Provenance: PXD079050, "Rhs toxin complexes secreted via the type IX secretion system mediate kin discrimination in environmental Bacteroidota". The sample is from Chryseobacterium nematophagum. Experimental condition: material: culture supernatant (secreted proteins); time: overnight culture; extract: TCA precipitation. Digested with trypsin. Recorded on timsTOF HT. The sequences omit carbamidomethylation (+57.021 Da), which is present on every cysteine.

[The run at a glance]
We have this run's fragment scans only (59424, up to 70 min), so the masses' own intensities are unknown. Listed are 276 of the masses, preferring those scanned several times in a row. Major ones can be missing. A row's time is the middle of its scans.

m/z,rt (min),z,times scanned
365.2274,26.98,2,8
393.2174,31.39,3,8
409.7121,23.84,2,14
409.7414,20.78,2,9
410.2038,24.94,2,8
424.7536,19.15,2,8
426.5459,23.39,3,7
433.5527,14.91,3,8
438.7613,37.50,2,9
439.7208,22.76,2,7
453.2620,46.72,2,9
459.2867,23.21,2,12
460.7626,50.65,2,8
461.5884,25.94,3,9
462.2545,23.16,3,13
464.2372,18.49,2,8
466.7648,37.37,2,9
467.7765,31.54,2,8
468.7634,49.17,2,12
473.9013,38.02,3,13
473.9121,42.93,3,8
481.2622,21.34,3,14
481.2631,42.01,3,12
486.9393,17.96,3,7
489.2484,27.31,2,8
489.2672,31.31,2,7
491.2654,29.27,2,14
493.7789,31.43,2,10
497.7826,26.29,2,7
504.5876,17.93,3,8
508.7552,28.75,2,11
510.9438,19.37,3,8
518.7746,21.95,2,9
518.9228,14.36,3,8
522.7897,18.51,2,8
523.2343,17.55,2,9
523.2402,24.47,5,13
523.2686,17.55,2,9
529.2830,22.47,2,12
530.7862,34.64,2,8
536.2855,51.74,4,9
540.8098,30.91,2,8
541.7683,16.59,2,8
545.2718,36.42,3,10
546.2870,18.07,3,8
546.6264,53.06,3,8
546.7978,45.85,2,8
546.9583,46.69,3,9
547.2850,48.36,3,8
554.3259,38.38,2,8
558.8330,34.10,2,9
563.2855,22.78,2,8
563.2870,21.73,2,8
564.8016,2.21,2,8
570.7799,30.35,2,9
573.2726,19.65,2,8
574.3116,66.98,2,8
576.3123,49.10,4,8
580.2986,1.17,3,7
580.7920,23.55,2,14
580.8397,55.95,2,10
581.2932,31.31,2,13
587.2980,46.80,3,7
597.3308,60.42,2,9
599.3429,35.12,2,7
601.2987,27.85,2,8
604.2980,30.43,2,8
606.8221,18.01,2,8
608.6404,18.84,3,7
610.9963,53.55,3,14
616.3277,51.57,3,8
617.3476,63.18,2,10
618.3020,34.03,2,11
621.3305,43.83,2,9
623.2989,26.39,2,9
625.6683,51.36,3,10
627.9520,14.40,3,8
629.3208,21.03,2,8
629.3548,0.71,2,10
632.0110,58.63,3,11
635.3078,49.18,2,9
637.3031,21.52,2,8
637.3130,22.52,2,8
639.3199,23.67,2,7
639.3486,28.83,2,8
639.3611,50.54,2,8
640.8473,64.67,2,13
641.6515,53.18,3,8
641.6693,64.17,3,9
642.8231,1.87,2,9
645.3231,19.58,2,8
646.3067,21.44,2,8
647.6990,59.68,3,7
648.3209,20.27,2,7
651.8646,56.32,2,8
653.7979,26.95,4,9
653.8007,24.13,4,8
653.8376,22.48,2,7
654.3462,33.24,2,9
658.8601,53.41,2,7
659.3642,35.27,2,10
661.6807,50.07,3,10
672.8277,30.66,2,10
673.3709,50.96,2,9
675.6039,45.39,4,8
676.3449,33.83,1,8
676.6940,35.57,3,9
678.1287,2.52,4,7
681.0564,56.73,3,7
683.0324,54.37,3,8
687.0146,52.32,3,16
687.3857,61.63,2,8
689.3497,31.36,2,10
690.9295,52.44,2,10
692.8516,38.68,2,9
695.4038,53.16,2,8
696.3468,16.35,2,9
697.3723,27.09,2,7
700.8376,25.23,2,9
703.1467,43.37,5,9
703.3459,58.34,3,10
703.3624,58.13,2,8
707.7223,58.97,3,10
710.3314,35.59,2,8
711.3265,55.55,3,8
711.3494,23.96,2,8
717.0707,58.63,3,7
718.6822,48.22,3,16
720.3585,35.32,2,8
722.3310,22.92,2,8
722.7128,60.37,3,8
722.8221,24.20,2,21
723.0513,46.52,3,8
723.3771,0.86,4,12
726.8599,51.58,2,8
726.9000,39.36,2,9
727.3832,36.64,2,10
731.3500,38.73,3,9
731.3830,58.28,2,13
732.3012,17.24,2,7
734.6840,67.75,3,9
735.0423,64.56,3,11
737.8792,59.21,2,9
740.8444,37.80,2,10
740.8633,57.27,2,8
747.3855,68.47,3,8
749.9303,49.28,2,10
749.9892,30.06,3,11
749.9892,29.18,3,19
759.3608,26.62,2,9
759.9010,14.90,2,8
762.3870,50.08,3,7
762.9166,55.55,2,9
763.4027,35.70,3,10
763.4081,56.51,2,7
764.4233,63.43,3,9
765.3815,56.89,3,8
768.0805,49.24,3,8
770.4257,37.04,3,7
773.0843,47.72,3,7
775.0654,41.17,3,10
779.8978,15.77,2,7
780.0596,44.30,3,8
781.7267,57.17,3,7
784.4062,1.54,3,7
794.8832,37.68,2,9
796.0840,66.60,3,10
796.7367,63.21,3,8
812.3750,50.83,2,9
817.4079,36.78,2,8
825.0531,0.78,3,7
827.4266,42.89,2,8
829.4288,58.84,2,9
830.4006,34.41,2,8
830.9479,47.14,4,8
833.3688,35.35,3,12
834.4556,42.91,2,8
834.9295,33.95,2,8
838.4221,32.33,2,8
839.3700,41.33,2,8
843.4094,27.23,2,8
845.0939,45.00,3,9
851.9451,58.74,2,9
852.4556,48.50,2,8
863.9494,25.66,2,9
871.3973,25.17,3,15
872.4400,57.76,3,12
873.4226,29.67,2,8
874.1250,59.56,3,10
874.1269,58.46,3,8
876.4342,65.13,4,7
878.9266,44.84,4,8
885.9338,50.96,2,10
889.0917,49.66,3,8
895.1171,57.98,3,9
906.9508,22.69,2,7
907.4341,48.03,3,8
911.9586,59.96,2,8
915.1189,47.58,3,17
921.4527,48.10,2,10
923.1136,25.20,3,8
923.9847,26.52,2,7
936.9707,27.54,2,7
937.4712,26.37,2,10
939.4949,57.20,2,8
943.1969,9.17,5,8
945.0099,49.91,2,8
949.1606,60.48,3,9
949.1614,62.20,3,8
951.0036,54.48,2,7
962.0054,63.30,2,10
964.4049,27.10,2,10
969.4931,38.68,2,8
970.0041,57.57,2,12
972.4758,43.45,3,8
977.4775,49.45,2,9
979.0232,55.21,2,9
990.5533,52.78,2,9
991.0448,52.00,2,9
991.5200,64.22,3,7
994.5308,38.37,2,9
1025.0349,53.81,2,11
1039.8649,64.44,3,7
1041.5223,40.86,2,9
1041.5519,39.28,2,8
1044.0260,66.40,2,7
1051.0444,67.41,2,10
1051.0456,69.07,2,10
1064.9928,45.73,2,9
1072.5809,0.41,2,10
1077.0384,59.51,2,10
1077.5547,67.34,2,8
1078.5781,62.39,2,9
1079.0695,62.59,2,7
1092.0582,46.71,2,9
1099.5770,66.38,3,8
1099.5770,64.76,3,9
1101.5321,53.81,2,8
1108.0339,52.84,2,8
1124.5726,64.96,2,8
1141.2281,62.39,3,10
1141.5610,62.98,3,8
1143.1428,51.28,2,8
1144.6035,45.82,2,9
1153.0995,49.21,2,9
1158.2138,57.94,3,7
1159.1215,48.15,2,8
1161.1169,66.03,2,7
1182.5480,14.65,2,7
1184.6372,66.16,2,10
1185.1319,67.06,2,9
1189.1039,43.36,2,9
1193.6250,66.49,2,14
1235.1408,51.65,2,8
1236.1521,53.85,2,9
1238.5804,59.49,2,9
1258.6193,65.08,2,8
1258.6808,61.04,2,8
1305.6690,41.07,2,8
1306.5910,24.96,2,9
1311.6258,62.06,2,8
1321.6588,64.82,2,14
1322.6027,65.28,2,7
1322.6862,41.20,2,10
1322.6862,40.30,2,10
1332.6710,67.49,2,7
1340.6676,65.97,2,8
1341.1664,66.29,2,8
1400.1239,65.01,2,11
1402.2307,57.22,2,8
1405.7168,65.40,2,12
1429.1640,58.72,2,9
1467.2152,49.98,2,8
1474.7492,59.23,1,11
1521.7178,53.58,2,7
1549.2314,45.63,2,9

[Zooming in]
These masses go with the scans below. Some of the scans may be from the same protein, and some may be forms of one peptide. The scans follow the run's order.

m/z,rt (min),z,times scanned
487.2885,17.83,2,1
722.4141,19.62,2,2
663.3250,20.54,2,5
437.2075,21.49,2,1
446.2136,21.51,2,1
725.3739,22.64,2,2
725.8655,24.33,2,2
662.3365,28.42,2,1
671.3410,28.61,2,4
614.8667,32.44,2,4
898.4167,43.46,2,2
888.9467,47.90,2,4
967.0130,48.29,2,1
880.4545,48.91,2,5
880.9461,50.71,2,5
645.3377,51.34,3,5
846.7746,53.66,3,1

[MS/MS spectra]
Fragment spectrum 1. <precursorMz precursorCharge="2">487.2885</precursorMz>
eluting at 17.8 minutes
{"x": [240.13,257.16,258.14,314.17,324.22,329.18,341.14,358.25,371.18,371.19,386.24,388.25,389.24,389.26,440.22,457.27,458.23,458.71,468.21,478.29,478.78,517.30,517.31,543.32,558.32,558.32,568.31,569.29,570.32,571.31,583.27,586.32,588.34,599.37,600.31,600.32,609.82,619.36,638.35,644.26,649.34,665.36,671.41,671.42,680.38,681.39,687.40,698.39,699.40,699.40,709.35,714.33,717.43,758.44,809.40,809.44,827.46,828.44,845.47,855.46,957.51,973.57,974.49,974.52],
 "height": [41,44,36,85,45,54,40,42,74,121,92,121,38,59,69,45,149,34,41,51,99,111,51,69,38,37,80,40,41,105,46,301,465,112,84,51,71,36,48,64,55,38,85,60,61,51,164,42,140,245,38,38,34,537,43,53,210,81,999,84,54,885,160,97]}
Rank 1: KSAVAEIQK
Conf.: 0.99
Lower-ranked matches: none in contention
Protein: Tetratricopeptide repeat protein (D1632_17585, A0A3M7L824)
Marked peaks: 257.16 y2-H2O; 258.14 y2-NH3; 314.17 int. AEI; 329.18 int. SAVA; 358.25 a4; 371.19 int. EIQ; 386.24 b4; 388.25 y3; 457.27 b5; 478.29 p-H2O²⁺; 478.78 p-NH3²⁺; 517.30 y4; 558.32 a6; 568.31 b6-H2O; 569.29 b6-NH3; 570.32 y5-H2O; 571.31 y5-NH3; 586.32 b6; 588.34 y5; 671.41 a7; 681.39 b7-H2O; 687.40 y6; 699.40 b7; 758.44 y7; 809.44 b8-H2O; 827.46 b8; 828.44 y8-NH3; 845.47 y8; 973.57 p

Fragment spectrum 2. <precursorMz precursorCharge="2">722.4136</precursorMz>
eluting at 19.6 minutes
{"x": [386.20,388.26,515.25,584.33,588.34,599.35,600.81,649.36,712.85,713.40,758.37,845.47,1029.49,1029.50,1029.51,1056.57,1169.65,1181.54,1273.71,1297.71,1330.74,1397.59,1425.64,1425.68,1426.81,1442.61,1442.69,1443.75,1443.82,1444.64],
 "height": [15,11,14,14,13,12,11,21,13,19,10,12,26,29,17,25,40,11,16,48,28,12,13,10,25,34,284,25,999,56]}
Against scan 1, this peptide measures about 470.25 Da heavier. Shared peaks include that scan's y3, y5 and y8. Moved by the same mass: that scan's b6 to 1056.57 (b11 here), b7 to 1169.65 (b12 here), b8 to 1297.71 (b13 here).
Rank 1: LGKGDKSAVAEIQK
Conf.: 0.90
Lower-ranked matches: none in contention
Protein: Tetratricopeptide repeat protein (D1632_17585, A0A3M7L824)
Marked peaks: 388.26 y3; 588.34 y5; 599.35 b6; 649.36 b13²⁺; 713.40 p-H2O²⁺; 845.47 y8; 1056.57 b11; 1169.65 b12; 1273.71 y12; 1297.71 b13; 1330.74 y13; 1443.82 p

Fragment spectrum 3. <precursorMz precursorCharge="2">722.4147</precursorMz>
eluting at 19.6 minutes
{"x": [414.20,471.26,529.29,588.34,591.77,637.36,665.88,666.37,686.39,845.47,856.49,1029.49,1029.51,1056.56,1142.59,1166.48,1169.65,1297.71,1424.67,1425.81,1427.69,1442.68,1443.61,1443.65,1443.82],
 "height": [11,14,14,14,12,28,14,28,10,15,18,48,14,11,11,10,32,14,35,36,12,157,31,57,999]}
The same precursor as scan 2 and at about the same time. Recurring here: that scan's b11, b12, b13, y5 and y8.
Rank 1: LGKGDKSAVAEIQK
Conf.: 0.90
Lower-ranked matches: none in contention
Protein: Tetratricopeptide repeat protein (D1632_17585, A0A3M7L824)
Marked peaks: 471.26 b5; 588.34 y5; 637.36 y12²⁺; 665.88 y13²⁺; 686.39 b7; 845.47 y8; 856.49 b9; 1056.56 b11; 1169.65 b12; 1297.71 b13; 1443.82 p

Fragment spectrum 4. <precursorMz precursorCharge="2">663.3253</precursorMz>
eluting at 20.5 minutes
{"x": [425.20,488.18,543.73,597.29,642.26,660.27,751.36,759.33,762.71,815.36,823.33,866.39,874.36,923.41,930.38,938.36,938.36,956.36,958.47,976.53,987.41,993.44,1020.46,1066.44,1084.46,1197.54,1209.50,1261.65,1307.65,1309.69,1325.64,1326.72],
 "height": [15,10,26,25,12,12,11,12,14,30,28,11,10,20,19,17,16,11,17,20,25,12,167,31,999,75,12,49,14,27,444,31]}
Rank 1: KIPGDAM(ox)TAYDK
Conf.: 0.99
Lower-ranked matches: none in contention
Protein: Tetratricopeptide repeat protein (D1632_17585, A0A3M7L824)
Marked peaks: 425.20 y3; 488.18 int. PGDAM(ox); 597.29 y5; 751.36 y7-CH4SO; 815.36 y7; 866.39 y8-CH4SO; 923.41 y9-CH4SO; 930.38 y8; 987.41 y9; 1020.46 y10-CH4SO; 1066.44 y10-H2O; 1084.46 y10; 1197.54 y11; 1325.64 p

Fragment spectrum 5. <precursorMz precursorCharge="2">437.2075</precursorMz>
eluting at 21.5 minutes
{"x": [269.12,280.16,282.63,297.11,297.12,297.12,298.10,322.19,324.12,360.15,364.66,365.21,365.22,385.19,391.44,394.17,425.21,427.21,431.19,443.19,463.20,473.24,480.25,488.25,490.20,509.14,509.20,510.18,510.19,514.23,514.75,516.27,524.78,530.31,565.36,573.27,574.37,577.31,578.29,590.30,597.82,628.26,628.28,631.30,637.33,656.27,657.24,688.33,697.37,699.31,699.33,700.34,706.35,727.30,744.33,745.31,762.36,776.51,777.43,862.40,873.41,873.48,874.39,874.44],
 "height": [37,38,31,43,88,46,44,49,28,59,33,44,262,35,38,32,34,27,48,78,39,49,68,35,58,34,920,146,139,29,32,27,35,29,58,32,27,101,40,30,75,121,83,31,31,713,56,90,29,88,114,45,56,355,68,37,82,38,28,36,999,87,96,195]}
Rank 1: not identified

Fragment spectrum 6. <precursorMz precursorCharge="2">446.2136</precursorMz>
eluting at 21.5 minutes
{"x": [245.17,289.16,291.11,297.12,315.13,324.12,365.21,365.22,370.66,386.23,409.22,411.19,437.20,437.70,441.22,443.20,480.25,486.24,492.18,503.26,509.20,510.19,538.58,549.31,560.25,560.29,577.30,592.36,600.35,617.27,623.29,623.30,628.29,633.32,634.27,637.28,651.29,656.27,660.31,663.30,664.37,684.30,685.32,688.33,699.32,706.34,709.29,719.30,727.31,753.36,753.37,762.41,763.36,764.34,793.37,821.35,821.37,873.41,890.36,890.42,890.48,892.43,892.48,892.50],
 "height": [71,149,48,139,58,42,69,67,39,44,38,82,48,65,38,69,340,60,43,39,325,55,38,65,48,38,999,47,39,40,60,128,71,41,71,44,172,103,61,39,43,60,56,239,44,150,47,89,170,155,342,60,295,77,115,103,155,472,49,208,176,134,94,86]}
Rank 1: QGEPDFAK
Conf.: 0.99
Lower-ranked matches: none in contention
Protein: Tetratricopeptide repeat protein (D1632_17585, A0A3M7L824)
Marked peaks: 289.16 y5²⁺; 297.12 b3-H2O; 315.13 b3; 365.22 y3; 437.70 p-NH3²⁺; 480.25 y4; 509.20 b5-H2O; 510.19 b5-NH3; 577.30 y5; 656.27 b6-H2O; 688.33 y6-H2O; 706.34 y6; 727.31 b7-H2O; 763.36 y7

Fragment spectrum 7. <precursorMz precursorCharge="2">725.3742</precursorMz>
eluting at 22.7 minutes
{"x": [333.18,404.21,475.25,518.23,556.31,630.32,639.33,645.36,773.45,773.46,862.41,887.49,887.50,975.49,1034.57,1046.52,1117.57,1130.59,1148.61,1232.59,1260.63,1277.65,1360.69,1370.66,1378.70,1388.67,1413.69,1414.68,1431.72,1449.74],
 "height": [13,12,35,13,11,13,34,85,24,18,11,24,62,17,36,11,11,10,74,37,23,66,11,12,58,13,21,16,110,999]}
Rank 1: ATENFNKGLAADAK
Conf.: 0.99
Lower-ranked matches: none in contention
Protein: Tetratricopeptide repeat protein (D1632_17585, A0A3M7L824)
Marked peaks: 333.18 y3; 404.21 y4; 475.25 y5; 630.32 y12-H2O²⁺; 639.33 y12²⁺; 645.36 y7; 773.45 y8; 862.41 b8; 887.50 y9; 975.49 b9; 1034.57 y10; 1046.52 b10; 1117.57 b11; 1148.61 y11; 1232.59 b12; 1260.63 y12-NH3; 1277.65 y12; 1360.69 y13-H2O; 1378.70 y13; 1449.74 p

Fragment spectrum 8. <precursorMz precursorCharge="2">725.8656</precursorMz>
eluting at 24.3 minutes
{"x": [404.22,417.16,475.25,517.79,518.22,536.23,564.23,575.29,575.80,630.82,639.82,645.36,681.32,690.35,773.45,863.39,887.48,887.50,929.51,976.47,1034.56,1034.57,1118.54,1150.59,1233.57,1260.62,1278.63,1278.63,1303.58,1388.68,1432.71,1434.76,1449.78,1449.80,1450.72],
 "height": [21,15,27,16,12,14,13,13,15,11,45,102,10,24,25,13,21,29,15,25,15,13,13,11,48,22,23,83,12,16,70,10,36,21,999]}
Against scan 7, the neutral mass is about 0.98 Da heavier. The peaks in common include scan 7's y4, y5, y7, y8, y9 and y10. Moved by the same mass: that scan's b8 to 863.39, b9 to 976.47, b11 to 1118.54, b12 to 1233.57, y12 to 1278.63.
Rank 1: ATEN(deam)FNKGLAADAK
Conf.: 0.99
Lower-ranked matches: none in contention
Protein: Tetratricopeptide repeat protein (D1632_17585, A0A3M7L824)
Marked peaks: 404.22 y4; 417.16 b4; 475.25 y5; 517.79 y10²⁺; 536.23 a5; 564.23 b5; 575.29 y11²⁺; 575.80 y11²⁺+i; 630.82 y12-H2O²⁺; 639.82 y12²⁺; 645.36 y7; 690.35 y13²⁺; 773.45 y8; 863.39 b8; 887.50 y9; 976.47 b9; 1034.56 y10; 1118.54 b11; 1233.57 b12; 1260.62 y12-H2O; 1278.63 y12; 1450.72 p

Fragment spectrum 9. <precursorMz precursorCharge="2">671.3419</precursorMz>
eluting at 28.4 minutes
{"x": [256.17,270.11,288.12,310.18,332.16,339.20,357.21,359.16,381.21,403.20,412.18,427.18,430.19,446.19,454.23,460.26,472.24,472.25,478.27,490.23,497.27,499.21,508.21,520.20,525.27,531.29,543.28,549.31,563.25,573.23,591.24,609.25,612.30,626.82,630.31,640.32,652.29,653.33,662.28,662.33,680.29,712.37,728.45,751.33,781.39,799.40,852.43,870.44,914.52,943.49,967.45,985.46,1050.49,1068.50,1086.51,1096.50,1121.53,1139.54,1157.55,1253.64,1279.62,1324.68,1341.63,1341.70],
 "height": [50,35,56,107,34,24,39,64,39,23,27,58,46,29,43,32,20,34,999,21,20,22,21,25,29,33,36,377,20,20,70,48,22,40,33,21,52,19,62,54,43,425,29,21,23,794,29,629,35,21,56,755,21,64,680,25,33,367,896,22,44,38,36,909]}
Rank 1: AIATDASYAPAYK
Conf.: 0.99
Lower-ranked matches: none in contention
Protein: Tetratricopeptide repeat protein (D1632_17585, A0A3M7L824)
Marked peaks: 256.17 b3; 270.11 int. ATD-H2O; 288.12 int. ATD; 310.18 y2; 332.16 int. YAP; 357.21 b4; 359.16 int. ATDA; 381.21 y3; 403.20 int. YAPA; 454.23 b5-H2O; 460.26 y4-H2O; 472.24 b5; 478.27 y4; 525.27 b6-H2O; 543.28 b6; 549.31 y5; 612.30 b7-H2O; 626.82 y12-H2O²⁺; 630.31 b7; 662.33 p-H2O²⁺; 712.37 y6; 781.39 y7-H2O; 799.40 y7; 852.43 y8-H2O; 870.44 y8; 967.45 y9-H2O; 985.46 y9; 1068.50 y10-H2O; 1086.51 y10; 1139.54 y11-H2O; 1157.55 y11

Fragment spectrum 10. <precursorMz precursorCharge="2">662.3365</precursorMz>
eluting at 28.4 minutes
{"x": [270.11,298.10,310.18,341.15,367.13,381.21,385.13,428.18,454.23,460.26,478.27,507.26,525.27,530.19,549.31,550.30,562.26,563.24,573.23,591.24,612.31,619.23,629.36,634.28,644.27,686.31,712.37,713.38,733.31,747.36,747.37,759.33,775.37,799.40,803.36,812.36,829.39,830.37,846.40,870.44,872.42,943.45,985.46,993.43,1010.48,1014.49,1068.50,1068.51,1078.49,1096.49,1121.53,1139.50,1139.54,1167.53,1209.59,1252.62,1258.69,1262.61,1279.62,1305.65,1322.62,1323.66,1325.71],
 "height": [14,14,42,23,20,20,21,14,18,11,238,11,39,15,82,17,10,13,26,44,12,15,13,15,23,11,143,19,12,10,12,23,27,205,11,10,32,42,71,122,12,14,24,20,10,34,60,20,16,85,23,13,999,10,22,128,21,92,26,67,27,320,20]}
Compared with scan 9, this peptide measures about 18.01 Da lighter. The peaks in common include scan 9's y2, y3, y4, y5, y6, y7, y8 and y9. Moved by the same mass: that scan's b5 to 454.23, b6 to 525.27, b7 to 612.31, y10 to 1068.50, y11 to 1139.54.
Rank 1: AIAT(-h2o)DASYAPAYK
Conf.: 0.85
Lower-ranked matches: none in contention
Protein: Tetratricopeptide repeat protein (D1632_17585, A0A3M7L824)
Marked peaks: 270.11 int. AT(-h2o)D; 310.18 y2; 341.15 int. AT(-h2o)DA; 381.21 y3; 454.23 b5; 460.26 y4-H2O; 478.27 y4; 507.26 b6-H2O; 525.27 b6; 549.31 y5; 612.31 b7; 712.37 y6; 747.37 a8; 775.37 b8; 799.40 y7; 846.40 b9; 870.44 y8; 943.45 b10; 985.46 y9; 1014.49 b11; 1068.50 y10; 1121.53 y11-H2O; 1139.54 y11; 1252.62 y12; 1323.66 p

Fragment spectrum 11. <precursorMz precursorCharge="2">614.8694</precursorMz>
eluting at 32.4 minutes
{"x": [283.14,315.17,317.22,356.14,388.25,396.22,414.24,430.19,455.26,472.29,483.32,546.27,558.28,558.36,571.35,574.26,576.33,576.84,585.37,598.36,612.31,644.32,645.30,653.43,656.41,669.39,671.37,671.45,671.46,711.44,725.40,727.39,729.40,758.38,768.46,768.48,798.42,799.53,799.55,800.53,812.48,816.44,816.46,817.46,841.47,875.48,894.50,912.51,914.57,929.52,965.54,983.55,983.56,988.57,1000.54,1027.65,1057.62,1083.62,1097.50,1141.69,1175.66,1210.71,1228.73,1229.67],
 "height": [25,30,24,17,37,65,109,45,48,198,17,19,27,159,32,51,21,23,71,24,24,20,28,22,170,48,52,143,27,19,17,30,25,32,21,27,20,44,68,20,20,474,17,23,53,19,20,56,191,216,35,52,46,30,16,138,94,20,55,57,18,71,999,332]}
Rank 1: SNLN(deam)KIGLAAVK
Conf.: 0.99
Lower-ranked matches: none in contention
Protein: Tetratricopeptide repeat protein (D1632_17585, A0A3M7L824)
Marked peaks: 315.17 b3; 317.22 y3; 388.25 y4; 414.24 int. N(deam)KIG; 430.19 b4; 558.28 b5; 558.36 y6; 571.35 y11²⁺; 671.37 b6; 671.45 y7; 799.53 y8; 841.47 b8; 894.50 b9-H2O; 912.51 b9; 914.57 y9; 965.54 b10-H2O; 983.55 b10; 1027.65 y10; 1141.69 y11; 1228.73 p

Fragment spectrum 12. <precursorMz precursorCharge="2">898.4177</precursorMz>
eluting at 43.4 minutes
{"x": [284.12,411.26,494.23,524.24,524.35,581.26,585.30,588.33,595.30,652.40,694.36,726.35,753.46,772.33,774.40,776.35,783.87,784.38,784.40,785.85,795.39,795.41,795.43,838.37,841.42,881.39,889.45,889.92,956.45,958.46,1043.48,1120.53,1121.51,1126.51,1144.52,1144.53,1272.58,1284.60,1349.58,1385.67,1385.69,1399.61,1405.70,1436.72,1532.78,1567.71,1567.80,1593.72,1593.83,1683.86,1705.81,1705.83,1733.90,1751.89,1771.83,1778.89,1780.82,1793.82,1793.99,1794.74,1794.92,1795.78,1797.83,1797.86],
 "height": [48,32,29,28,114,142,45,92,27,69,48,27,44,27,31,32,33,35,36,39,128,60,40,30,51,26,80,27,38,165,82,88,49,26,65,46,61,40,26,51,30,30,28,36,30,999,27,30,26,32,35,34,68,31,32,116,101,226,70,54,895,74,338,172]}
Rank 1: EVPAN(deam)YYYTLGDAYR
Conf.: 0.98
Lower-ranked matches: none in contention
Protein: Tetratricopeptide repeat protein (D1632_17585, A0A3M7L824)
Marked peaks: 284.12 int. PAN(deam); 494.23 b5-H2O; 524.24 y4; 581.26 y5; 694.36 y6; 795.39 y7; 838.37 b7; 958.46 y8; 1121.51 y9; 1272.58 b11; 1284.60 y10; 1399.61 y11; 1567.71 y13

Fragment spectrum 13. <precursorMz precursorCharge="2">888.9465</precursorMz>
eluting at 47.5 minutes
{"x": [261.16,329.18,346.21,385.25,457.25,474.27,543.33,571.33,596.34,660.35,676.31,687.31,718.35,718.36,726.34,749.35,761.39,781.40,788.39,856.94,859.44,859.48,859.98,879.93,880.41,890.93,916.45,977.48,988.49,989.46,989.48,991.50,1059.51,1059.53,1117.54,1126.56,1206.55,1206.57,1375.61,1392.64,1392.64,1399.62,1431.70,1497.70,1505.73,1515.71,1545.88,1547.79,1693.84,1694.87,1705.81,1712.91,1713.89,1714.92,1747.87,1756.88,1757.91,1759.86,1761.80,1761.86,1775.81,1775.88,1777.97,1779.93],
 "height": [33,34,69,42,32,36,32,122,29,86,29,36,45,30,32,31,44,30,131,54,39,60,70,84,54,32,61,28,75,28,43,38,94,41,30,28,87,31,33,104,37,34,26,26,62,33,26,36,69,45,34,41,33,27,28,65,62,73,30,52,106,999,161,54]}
Rank 1: IGTLWM(ox)AAQ(deam)QWQQAK
Conf.: 0.98
Lower-ranked matches: none in contention
Protein: Tetratricopeptide repeat protein (D1632_17585, A0A3M7L824)
Marked peaks: 329.18 y3-NH3; 346.21 y3; 385.25 b4; 457.25 y4-NH3; 474.27 y4; 543.33 a5; 571.33 b5; 660.35 y5; 718.36 b6; 788.39 y6; 856.94 p-CH4SO²⁺; 879.93 p-H2O²⁺; 988.49 y8; 989.48 b9; 1059.53 y9; 1117.54 b10; 1206.55 y10; 1375.61 y11-NH3; 1392.64 y11; 1431.70 b12; 1505.73 y12

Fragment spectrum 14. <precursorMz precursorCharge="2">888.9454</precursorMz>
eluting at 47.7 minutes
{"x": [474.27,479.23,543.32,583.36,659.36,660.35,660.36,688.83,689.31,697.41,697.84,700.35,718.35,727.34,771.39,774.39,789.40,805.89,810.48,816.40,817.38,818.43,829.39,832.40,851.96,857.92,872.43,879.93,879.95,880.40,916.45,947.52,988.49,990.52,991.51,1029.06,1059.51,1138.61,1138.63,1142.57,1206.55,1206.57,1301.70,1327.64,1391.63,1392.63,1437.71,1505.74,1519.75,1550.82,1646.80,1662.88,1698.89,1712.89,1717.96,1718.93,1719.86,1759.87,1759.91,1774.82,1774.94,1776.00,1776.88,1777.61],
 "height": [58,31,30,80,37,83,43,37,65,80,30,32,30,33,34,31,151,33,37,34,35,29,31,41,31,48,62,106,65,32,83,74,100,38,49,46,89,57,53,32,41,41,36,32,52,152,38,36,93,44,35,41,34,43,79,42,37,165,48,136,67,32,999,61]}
Same precursor as scan 13 and at about the same time. The peaks in common include scan 13's b6, y4, y5, y8, y9, y10, y11 and y12.
Rank 1: IGTLWM(ox)AAQ(deam)QWQQAK
Conf.: 0.55
Lower-ranked matches: IGTLWM(ox)AAQQ(deam)WQQAK (prob. 0.30)
These differ only in where the modification sits.
Protein: Tetratricopeptide repeat protein (D1632_17585, A0A3M7L824)
Marked peaks (first sequence): 474.27 y4; 660.35 y5; 700.35 b6-H2O; 718.35 b6; 771.39 b7-H2O; 789.40 b7; 832.40 y14²⁺; 879.93 p-H2O²⁺; 988.49 y8; 1059.51 y9; 1206.55 y10; 1392.63 y11; 1505.74 y12; 1776.88 p

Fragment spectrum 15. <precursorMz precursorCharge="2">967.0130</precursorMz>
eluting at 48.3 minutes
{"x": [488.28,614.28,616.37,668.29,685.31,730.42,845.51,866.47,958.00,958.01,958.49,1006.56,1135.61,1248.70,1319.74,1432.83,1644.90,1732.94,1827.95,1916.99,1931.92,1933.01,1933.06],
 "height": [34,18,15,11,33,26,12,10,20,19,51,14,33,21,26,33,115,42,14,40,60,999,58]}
Rank 1: NSSPDLAIEYLNKAIER
Conf.: 0.99
Lower-ranked matches: none in contention
Protein: Tetratricopeptide repeat protein (D1632_17585, A0A3M7L824)
Marked peaks: 488.28 y4; 614.28 b6; 616.37 y5; 668.29 b7-NH3; 685.31 b7; 730.42 y6; 866.47 y15²⁺; 958.00 p-H2O²⁺; 958.49 p-NH3²⁺; 1006.56 y8; 1135.61 y9; 1248.70 y10; 1319.74 y11; 1432.83 y12; 1644.90 y14; 1933.01 p

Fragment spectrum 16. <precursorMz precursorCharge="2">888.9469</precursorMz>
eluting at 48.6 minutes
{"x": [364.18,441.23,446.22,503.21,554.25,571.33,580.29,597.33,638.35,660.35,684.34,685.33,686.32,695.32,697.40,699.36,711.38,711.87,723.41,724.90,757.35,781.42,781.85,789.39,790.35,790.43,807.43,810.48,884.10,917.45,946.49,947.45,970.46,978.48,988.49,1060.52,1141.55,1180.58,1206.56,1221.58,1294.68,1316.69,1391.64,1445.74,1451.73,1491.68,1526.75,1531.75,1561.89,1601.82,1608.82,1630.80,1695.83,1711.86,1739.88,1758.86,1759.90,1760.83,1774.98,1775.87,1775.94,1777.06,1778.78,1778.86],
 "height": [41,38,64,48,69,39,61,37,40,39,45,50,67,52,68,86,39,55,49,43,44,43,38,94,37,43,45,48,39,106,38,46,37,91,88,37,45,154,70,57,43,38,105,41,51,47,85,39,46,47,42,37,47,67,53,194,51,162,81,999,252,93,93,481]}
Rank 1: IGTLWM(ox)AAQQ(deam)WQQAK
Conf.: 0.40
Lower-ranked matches: IGTLWM(ox)AAQ(deam)QWQQAK (prob. 0.10)
These differ only in where the modification sits.
Protein: Tetratricopeptide repeat protein (D1632_17585, A0A3M7L824), if the peptide is right
Marked peaks (first sequence): 571.33 b5; 660.35 y5; 789.39 b7; 917.45 y7; 970.46 b9-H2O; 988.49 b9; 1206.56 y10; 1630.80 b14

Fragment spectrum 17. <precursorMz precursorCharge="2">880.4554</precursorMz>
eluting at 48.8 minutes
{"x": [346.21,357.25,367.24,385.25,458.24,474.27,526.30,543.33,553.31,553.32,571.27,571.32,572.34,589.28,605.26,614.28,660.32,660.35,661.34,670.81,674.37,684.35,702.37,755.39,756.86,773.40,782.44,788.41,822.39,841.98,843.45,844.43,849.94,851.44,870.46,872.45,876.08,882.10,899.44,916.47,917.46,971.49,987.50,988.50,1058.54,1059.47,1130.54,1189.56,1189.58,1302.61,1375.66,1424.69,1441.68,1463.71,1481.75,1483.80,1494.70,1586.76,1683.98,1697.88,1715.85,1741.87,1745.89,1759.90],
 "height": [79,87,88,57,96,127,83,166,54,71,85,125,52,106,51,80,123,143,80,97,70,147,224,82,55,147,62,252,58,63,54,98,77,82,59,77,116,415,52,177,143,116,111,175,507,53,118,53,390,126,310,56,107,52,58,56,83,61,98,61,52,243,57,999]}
Compared with scan 13, this peptide measures about 16.98 Da lighter. Recurring here: scan 13's b4, b5, y3, y4, y5 and y6. Shifted by that mass: scan 13's y10 to 1189.58, y11 to 1375.66.
Rank 1: IGTLWMAAQQWQQAK
Conf.: 0.99
Lower-ranked matches: none in contention
Protein: Tetratricopeptide repeat protein (D1632_17585, A0A3M7L824)
Marked peaks: 346.21 y3; 367.24 b4-H2O; 385.25 b4; 458.24 int. GTLW; 474.27 y4; 543.33 a5; 553.31 b5-H2O; 571.27 int. QQWQ; 571.32 b5; 660.35 y5; 674.37 a6; 684.35 b6-H2O; 702.37 b6; 755.39 b7-H2O; 773.40 b7; 788.41 y6; 844.43 b8; 899.44 y7-NH3; 916.47 y7; 987.50 y8; 1058.54 y9; 1189.58 y10; 1375.66 y11; 1759.90 p

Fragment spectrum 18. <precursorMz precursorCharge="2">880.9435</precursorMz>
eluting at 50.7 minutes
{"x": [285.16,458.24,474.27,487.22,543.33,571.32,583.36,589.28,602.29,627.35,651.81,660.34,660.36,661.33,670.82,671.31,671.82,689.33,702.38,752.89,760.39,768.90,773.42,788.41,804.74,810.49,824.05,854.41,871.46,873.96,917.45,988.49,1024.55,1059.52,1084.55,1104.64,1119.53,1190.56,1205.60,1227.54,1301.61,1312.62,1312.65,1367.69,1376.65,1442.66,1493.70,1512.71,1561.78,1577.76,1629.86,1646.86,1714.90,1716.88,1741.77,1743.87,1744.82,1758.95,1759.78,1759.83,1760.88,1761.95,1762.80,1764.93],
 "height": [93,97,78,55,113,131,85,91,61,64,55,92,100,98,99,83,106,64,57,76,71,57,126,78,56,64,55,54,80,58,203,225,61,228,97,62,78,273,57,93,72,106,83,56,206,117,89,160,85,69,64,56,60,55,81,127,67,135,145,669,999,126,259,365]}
Compared with scan 17, the neutral mass is about 0.98 Da heavier. Recurring here: scan 17's b5, b7, y4, y5 and y6. Moved by the same mass: that scan's y7 to 917.45, y8 to 988.49, y9 to 1059.52, y10 to 1190.56, y11 to 1376.65.
Rank 1: IGTLWMAAQ(deam)QWQQAK
Conf.: 0.95
Lower-ranked matches: none in contention
Protein: Tetratricopeptide repeat protein (D1632_17585, A0A3M7L824)
Marked peaks: 458.24 int. GTLW; 474.27 y4; 543.33 a5; 571.32 b5; 660.34 y5; 773.42 b7; 788.41 y6; 917.45 y7; 988.49 y8; 1059.52 y9; 1190.56 y10; 1376.65 y11; 1760.88 p

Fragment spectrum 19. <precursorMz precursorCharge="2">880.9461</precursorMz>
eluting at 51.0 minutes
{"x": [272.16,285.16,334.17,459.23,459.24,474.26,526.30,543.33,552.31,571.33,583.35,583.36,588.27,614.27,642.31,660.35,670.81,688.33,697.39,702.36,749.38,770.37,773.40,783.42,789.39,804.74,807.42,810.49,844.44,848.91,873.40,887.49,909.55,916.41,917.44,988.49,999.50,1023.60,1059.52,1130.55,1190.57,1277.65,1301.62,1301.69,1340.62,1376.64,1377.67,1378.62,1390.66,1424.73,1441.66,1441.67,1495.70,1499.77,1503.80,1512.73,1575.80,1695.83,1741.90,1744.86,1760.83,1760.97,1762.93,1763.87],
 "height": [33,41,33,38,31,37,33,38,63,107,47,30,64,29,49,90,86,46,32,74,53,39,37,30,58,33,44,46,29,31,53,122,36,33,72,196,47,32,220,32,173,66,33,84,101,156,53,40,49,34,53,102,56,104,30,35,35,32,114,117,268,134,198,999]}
The same precursor as scan 18 and at about the same time. A modification may sit on another residue here, which would move the fragments between the two sites. Recurring here: scan 18's b7, y4, y5, y7, y8, y9, y10 and y11.
Rank 1: IGTLWMAAQQ(deam)WQQAK
Conf.: 0.95
Lower-ranked matches: none in contention
Protein: Tetratricopeptide repeat protein (D1632_17585, A0A3M7L824)
Marked peaks: 272.16 b3; 459.23 y7²⁺; 474.26 y4; 543.33 a5; 571.33 b5; 660.35 y5; 702.36 b6; 773.40 b7; 789.39 y6; 844.44 b8; 917.44 y7; 988.49 y8; 1059.52 y9; 1190.57 y10; 1376.64 y11

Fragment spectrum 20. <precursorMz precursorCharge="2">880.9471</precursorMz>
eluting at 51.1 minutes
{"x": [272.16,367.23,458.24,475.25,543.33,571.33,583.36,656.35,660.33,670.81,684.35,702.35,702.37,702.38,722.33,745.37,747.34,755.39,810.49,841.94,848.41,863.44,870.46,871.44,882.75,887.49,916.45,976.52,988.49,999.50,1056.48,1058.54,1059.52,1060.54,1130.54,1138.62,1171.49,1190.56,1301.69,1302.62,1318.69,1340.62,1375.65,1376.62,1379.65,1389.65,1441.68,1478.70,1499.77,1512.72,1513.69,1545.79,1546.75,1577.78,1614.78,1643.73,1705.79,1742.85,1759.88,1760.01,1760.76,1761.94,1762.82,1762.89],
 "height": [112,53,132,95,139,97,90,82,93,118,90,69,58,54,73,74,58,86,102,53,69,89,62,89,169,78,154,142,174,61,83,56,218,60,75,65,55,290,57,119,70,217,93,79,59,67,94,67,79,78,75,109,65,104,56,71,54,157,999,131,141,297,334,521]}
Rank 1: IGTLWMAAQQWQQ(deam)AK
Conf.: 0.45
Lower-ranked matches: IGTLWMAAQQWQ(deam)QAK (prob. 0.45)
These differ only in where the modification sits.
Protein: Tetratricopeptide repeat protein (D1632_17585, A0A3M7L824)
Marked peaks (first sequence): 272.16 b3; 367.23 b4-H2O; 475.25 y4; 543.33 a5; 571.33 b5; 684.35 b6-H2O; 702.37 b6; 745.37 y12²⁺; 755.39 b7-H2O; 988.49 y8; 1059.52 y9; 1190.56 y10; 1376.62 y11; 1614.78 b14

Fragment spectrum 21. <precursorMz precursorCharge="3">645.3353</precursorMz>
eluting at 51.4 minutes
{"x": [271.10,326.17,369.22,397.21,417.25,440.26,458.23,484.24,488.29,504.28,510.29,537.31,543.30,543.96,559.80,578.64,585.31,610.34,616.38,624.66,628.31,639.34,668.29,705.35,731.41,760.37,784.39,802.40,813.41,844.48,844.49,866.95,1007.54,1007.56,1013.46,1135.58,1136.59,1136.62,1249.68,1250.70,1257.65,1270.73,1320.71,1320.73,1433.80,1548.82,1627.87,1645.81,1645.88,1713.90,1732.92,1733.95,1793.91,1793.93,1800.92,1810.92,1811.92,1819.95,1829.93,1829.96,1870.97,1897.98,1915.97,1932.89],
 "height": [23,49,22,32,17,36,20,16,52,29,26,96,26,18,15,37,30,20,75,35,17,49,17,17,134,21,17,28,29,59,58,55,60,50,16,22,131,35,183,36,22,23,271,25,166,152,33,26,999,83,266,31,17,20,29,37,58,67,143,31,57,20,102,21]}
Against scan 15, this peptide measures about 0.97 Da heavier. Recurring here: scan 15's y4 and y5. Moved by the same mass: scan 15's y6 to 731.41, y8 to 1007.56, y9 to 1136.59, y10 to 1249.68, y11 to 1320.71.
Rank 1: NSSPDLAIEYLN(deam)KAIER
Conf.: 0.99
Lower-ranked matches: none in contention
Protein: Tetratricopeptide repeat protein (D1632_17585, A0A3M7L824)
Marked peaks: 271.10 b3-H2O; 326.17 int. PDL; 397.21 int. PDLA; 417.25 y3; 488.29 y4; 504.28 y8²⁺; 510.29 int. PDLAI; 559.80 y9-H2O²⁺; 616.38 y5; 639.34 p-H2O³⁺; 668.29 b7-NH3; 731.41 y6; 844.49 y7; 866.95 y15²⁺; 1007.56 y8; 1136.59 y9; 1249.68 y10; 1320.71 y11; 1433.80 y12; 1548.82 y13; 1627.87 y14-H2O; 1645.88 y14; 1732.92 y15; 1819.95 y16

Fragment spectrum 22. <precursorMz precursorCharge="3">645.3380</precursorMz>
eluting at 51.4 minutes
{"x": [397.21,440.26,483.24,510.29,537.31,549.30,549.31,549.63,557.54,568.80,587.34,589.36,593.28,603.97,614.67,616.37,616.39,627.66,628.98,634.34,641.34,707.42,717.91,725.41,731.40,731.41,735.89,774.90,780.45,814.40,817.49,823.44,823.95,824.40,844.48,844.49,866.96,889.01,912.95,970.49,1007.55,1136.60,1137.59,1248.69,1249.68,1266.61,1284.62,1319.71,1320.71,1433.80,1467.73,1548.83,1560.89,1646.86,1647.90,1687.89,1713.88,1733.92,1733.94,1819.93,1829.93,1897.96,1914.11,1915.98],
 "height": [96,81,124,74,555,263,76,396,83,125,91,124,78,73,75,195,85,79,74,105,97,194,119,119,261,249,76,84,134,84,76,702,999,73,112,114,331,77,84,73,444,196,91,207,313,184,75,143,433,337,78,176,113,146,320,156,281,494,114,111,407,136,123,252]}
Same precursor as scan 21 and at about the same time. The peaks in common include scan 21's y8, y9, y10, y11, y12, y13, y15²⁺ and y16.
Rank 1: NSSPDLAIEYLN(deam)KAIER
Conf.: 0.99
Lower-ranked matches: none in contention
Protein: Tetratricopeptide repeat protein (D1632_17585, A0A3M7L824)
Marked peaks: 397.21 int. PDLA; 510.29 int. PDLAI; 549.30 y14³⁺; 549.63 y14³⁺+i; 568.80 y9²⁺; 616.37 y5; 731.40 y6; 823.44 y14²⁺; 823.95 y14²⁺+i; 844.49 y7; 866.96 y15²⁺; 1007.55 y8; 1136.60 y9; 1249.68 y10; 1320.71 y11; 1433.80 y12; 1548.83 y13; 1819.93 y16

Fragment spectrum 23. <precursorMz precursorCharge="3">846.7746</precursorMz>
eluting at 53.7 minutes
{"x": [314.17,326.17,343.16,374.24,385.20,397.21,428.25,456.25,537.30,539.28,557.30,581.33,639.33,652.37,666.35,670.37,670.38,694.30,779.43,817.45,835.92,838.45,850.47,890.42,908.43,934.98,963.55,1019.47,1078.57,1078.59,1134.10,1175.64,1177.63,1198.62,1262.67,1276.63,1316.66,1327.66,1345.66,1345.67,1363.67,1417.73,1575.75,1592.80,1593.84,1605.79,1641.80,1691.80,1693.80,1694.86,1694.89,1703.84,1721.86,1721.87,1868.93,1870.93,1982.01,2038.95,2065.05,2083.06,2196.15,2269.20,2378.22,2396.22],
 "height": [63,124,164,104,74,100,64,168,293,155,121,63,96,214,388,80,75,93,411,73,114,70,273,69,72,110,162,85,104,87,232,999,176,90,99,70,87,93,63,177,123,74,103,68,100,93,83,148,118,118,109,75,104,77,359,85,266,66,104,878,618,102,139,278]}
Rank 1: AAEALTLFEKN(deam)SSPDLAIEYLNK
Conf.: 0.95
Lower-ranked matches: none in contention
Protein: Tetratricopeptide repeat protein (D1632_17585, A0A3M7L824)
Marked peaks: 326.17 int. PDL; 343.16 b4; 374.24 y3; 397.21 int. PDLA; 428.25 a5; 456.25 b5; 537.30 y4; 539.28 b6-H2O; 557.30 b6; 639.33 int. PDLAIE; 652.37 b7-H2O; 666.35 y5; 670.38 b7; 779.43 y6; 817.45 b8; 835.92 b16-H2O²⁺; 850.47 y7; 934.98 y16²⁺; 963.55 y8; 1078.57 y9; 1134.10 y20²⁺; 1175.64 y10; 1198.62 y21²⁺; 1262.67 y11; 1276.63 b12; 1345.67 b13-H2O; 1363.67 b13; 1575.75 b15; 1592.80 y14; 1703.84 y15-H2O; 1721.86 y15; 1868.93 y16; 1982.01 y17; 2065.05 y18-H2O; 2083.06 y18; 2196.15 y19; 2378.22 y21-H2O; 2396.22 y21

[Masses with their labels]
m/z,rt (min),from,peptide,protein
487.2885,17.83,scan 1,KSAVAEIQK,Tetratricopeptide repeat protein (A0A3M7L824)
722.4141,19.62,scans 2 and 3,LGKGDKSAVAEIQK,Tetratricopeptide repeat protein (A0A3M7L824)
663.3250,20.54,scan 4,KIPGDAM(ox)TAYDK,Tetratricopeptide repeat protein (A0A3M7L824)
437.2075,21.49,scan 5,unknown,-
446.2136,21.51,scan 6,QGEPDFAK,Tetratricopeptide repeat protein (A0A3M7L824)
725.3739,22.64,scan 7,ATENFNKGLAADAK,Tetratricopeptide repeat protein (A0A3M7L824)
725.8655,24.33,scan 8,ATEN(deam)FNKGLAADAK,Tetratricopeptide repeat protein (A0A3M7L824)
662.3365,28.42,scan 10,AIAT(-h2o)DASYAPAYK,Tetratricopeptide repeat protein (A0A3M7L824)
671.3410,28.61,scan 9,AIATDASYAPAYK,Tetratricopeptide repeat protein (A0A3M7L824)
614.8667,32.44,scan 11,SNLN(deam)KIGLAAVK,Tetratricopeptide repeat protein (A0A3M7L824)
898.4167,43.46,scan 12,EVPAN(deam)YYYTLGDAYR,Tetratricopeptide repeat protein (A0A3M7L824)
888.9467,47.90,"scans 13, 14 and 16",IGTLWM(ox)AAQ(deam)QWQQAK,Tetratricopeptide repeat protein (A0A3M7L824)
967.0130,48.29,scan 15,NSSPDLAIEYLNKAIER,Tetratricopeptide repeat protein (A0A3M7L824)
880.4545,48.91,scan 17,IGTLWMAAQQWQQAK,Tetratricopeptide repeat protein (A0A3M7L824)
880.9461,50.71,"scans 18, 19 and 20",IGTLWMAAQQ(deam)WQQAK,Tetratricopeptide repeat protein (A0A3M7L824)
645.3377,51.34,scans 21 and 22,NSSPDLAIEYLN(deam)KAIER,Tetratricopeptide repeat protein (A0A3M7L824)
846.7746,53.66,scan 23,AAEALTLFEKN(deam)SSPDLAIEYLNK,Tetratricopeptide repeat protein (A0A3M7L824)

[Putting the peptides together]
- Scans 1, 2, 3, 4, 6, 7, 8, 9, 10, 11, 12, 13, 14, 15, 17, 18, 19, 20, 21, 22 and 23: 11 peptides of Tetratricopeptide repeat protein (D1632_17585, A0A3M7L824). These scans cover residues 72-119, 135-161, 166-180, 183-194, 209-223 and 229-241 of its 549 residues. Scan 16 may belong here too.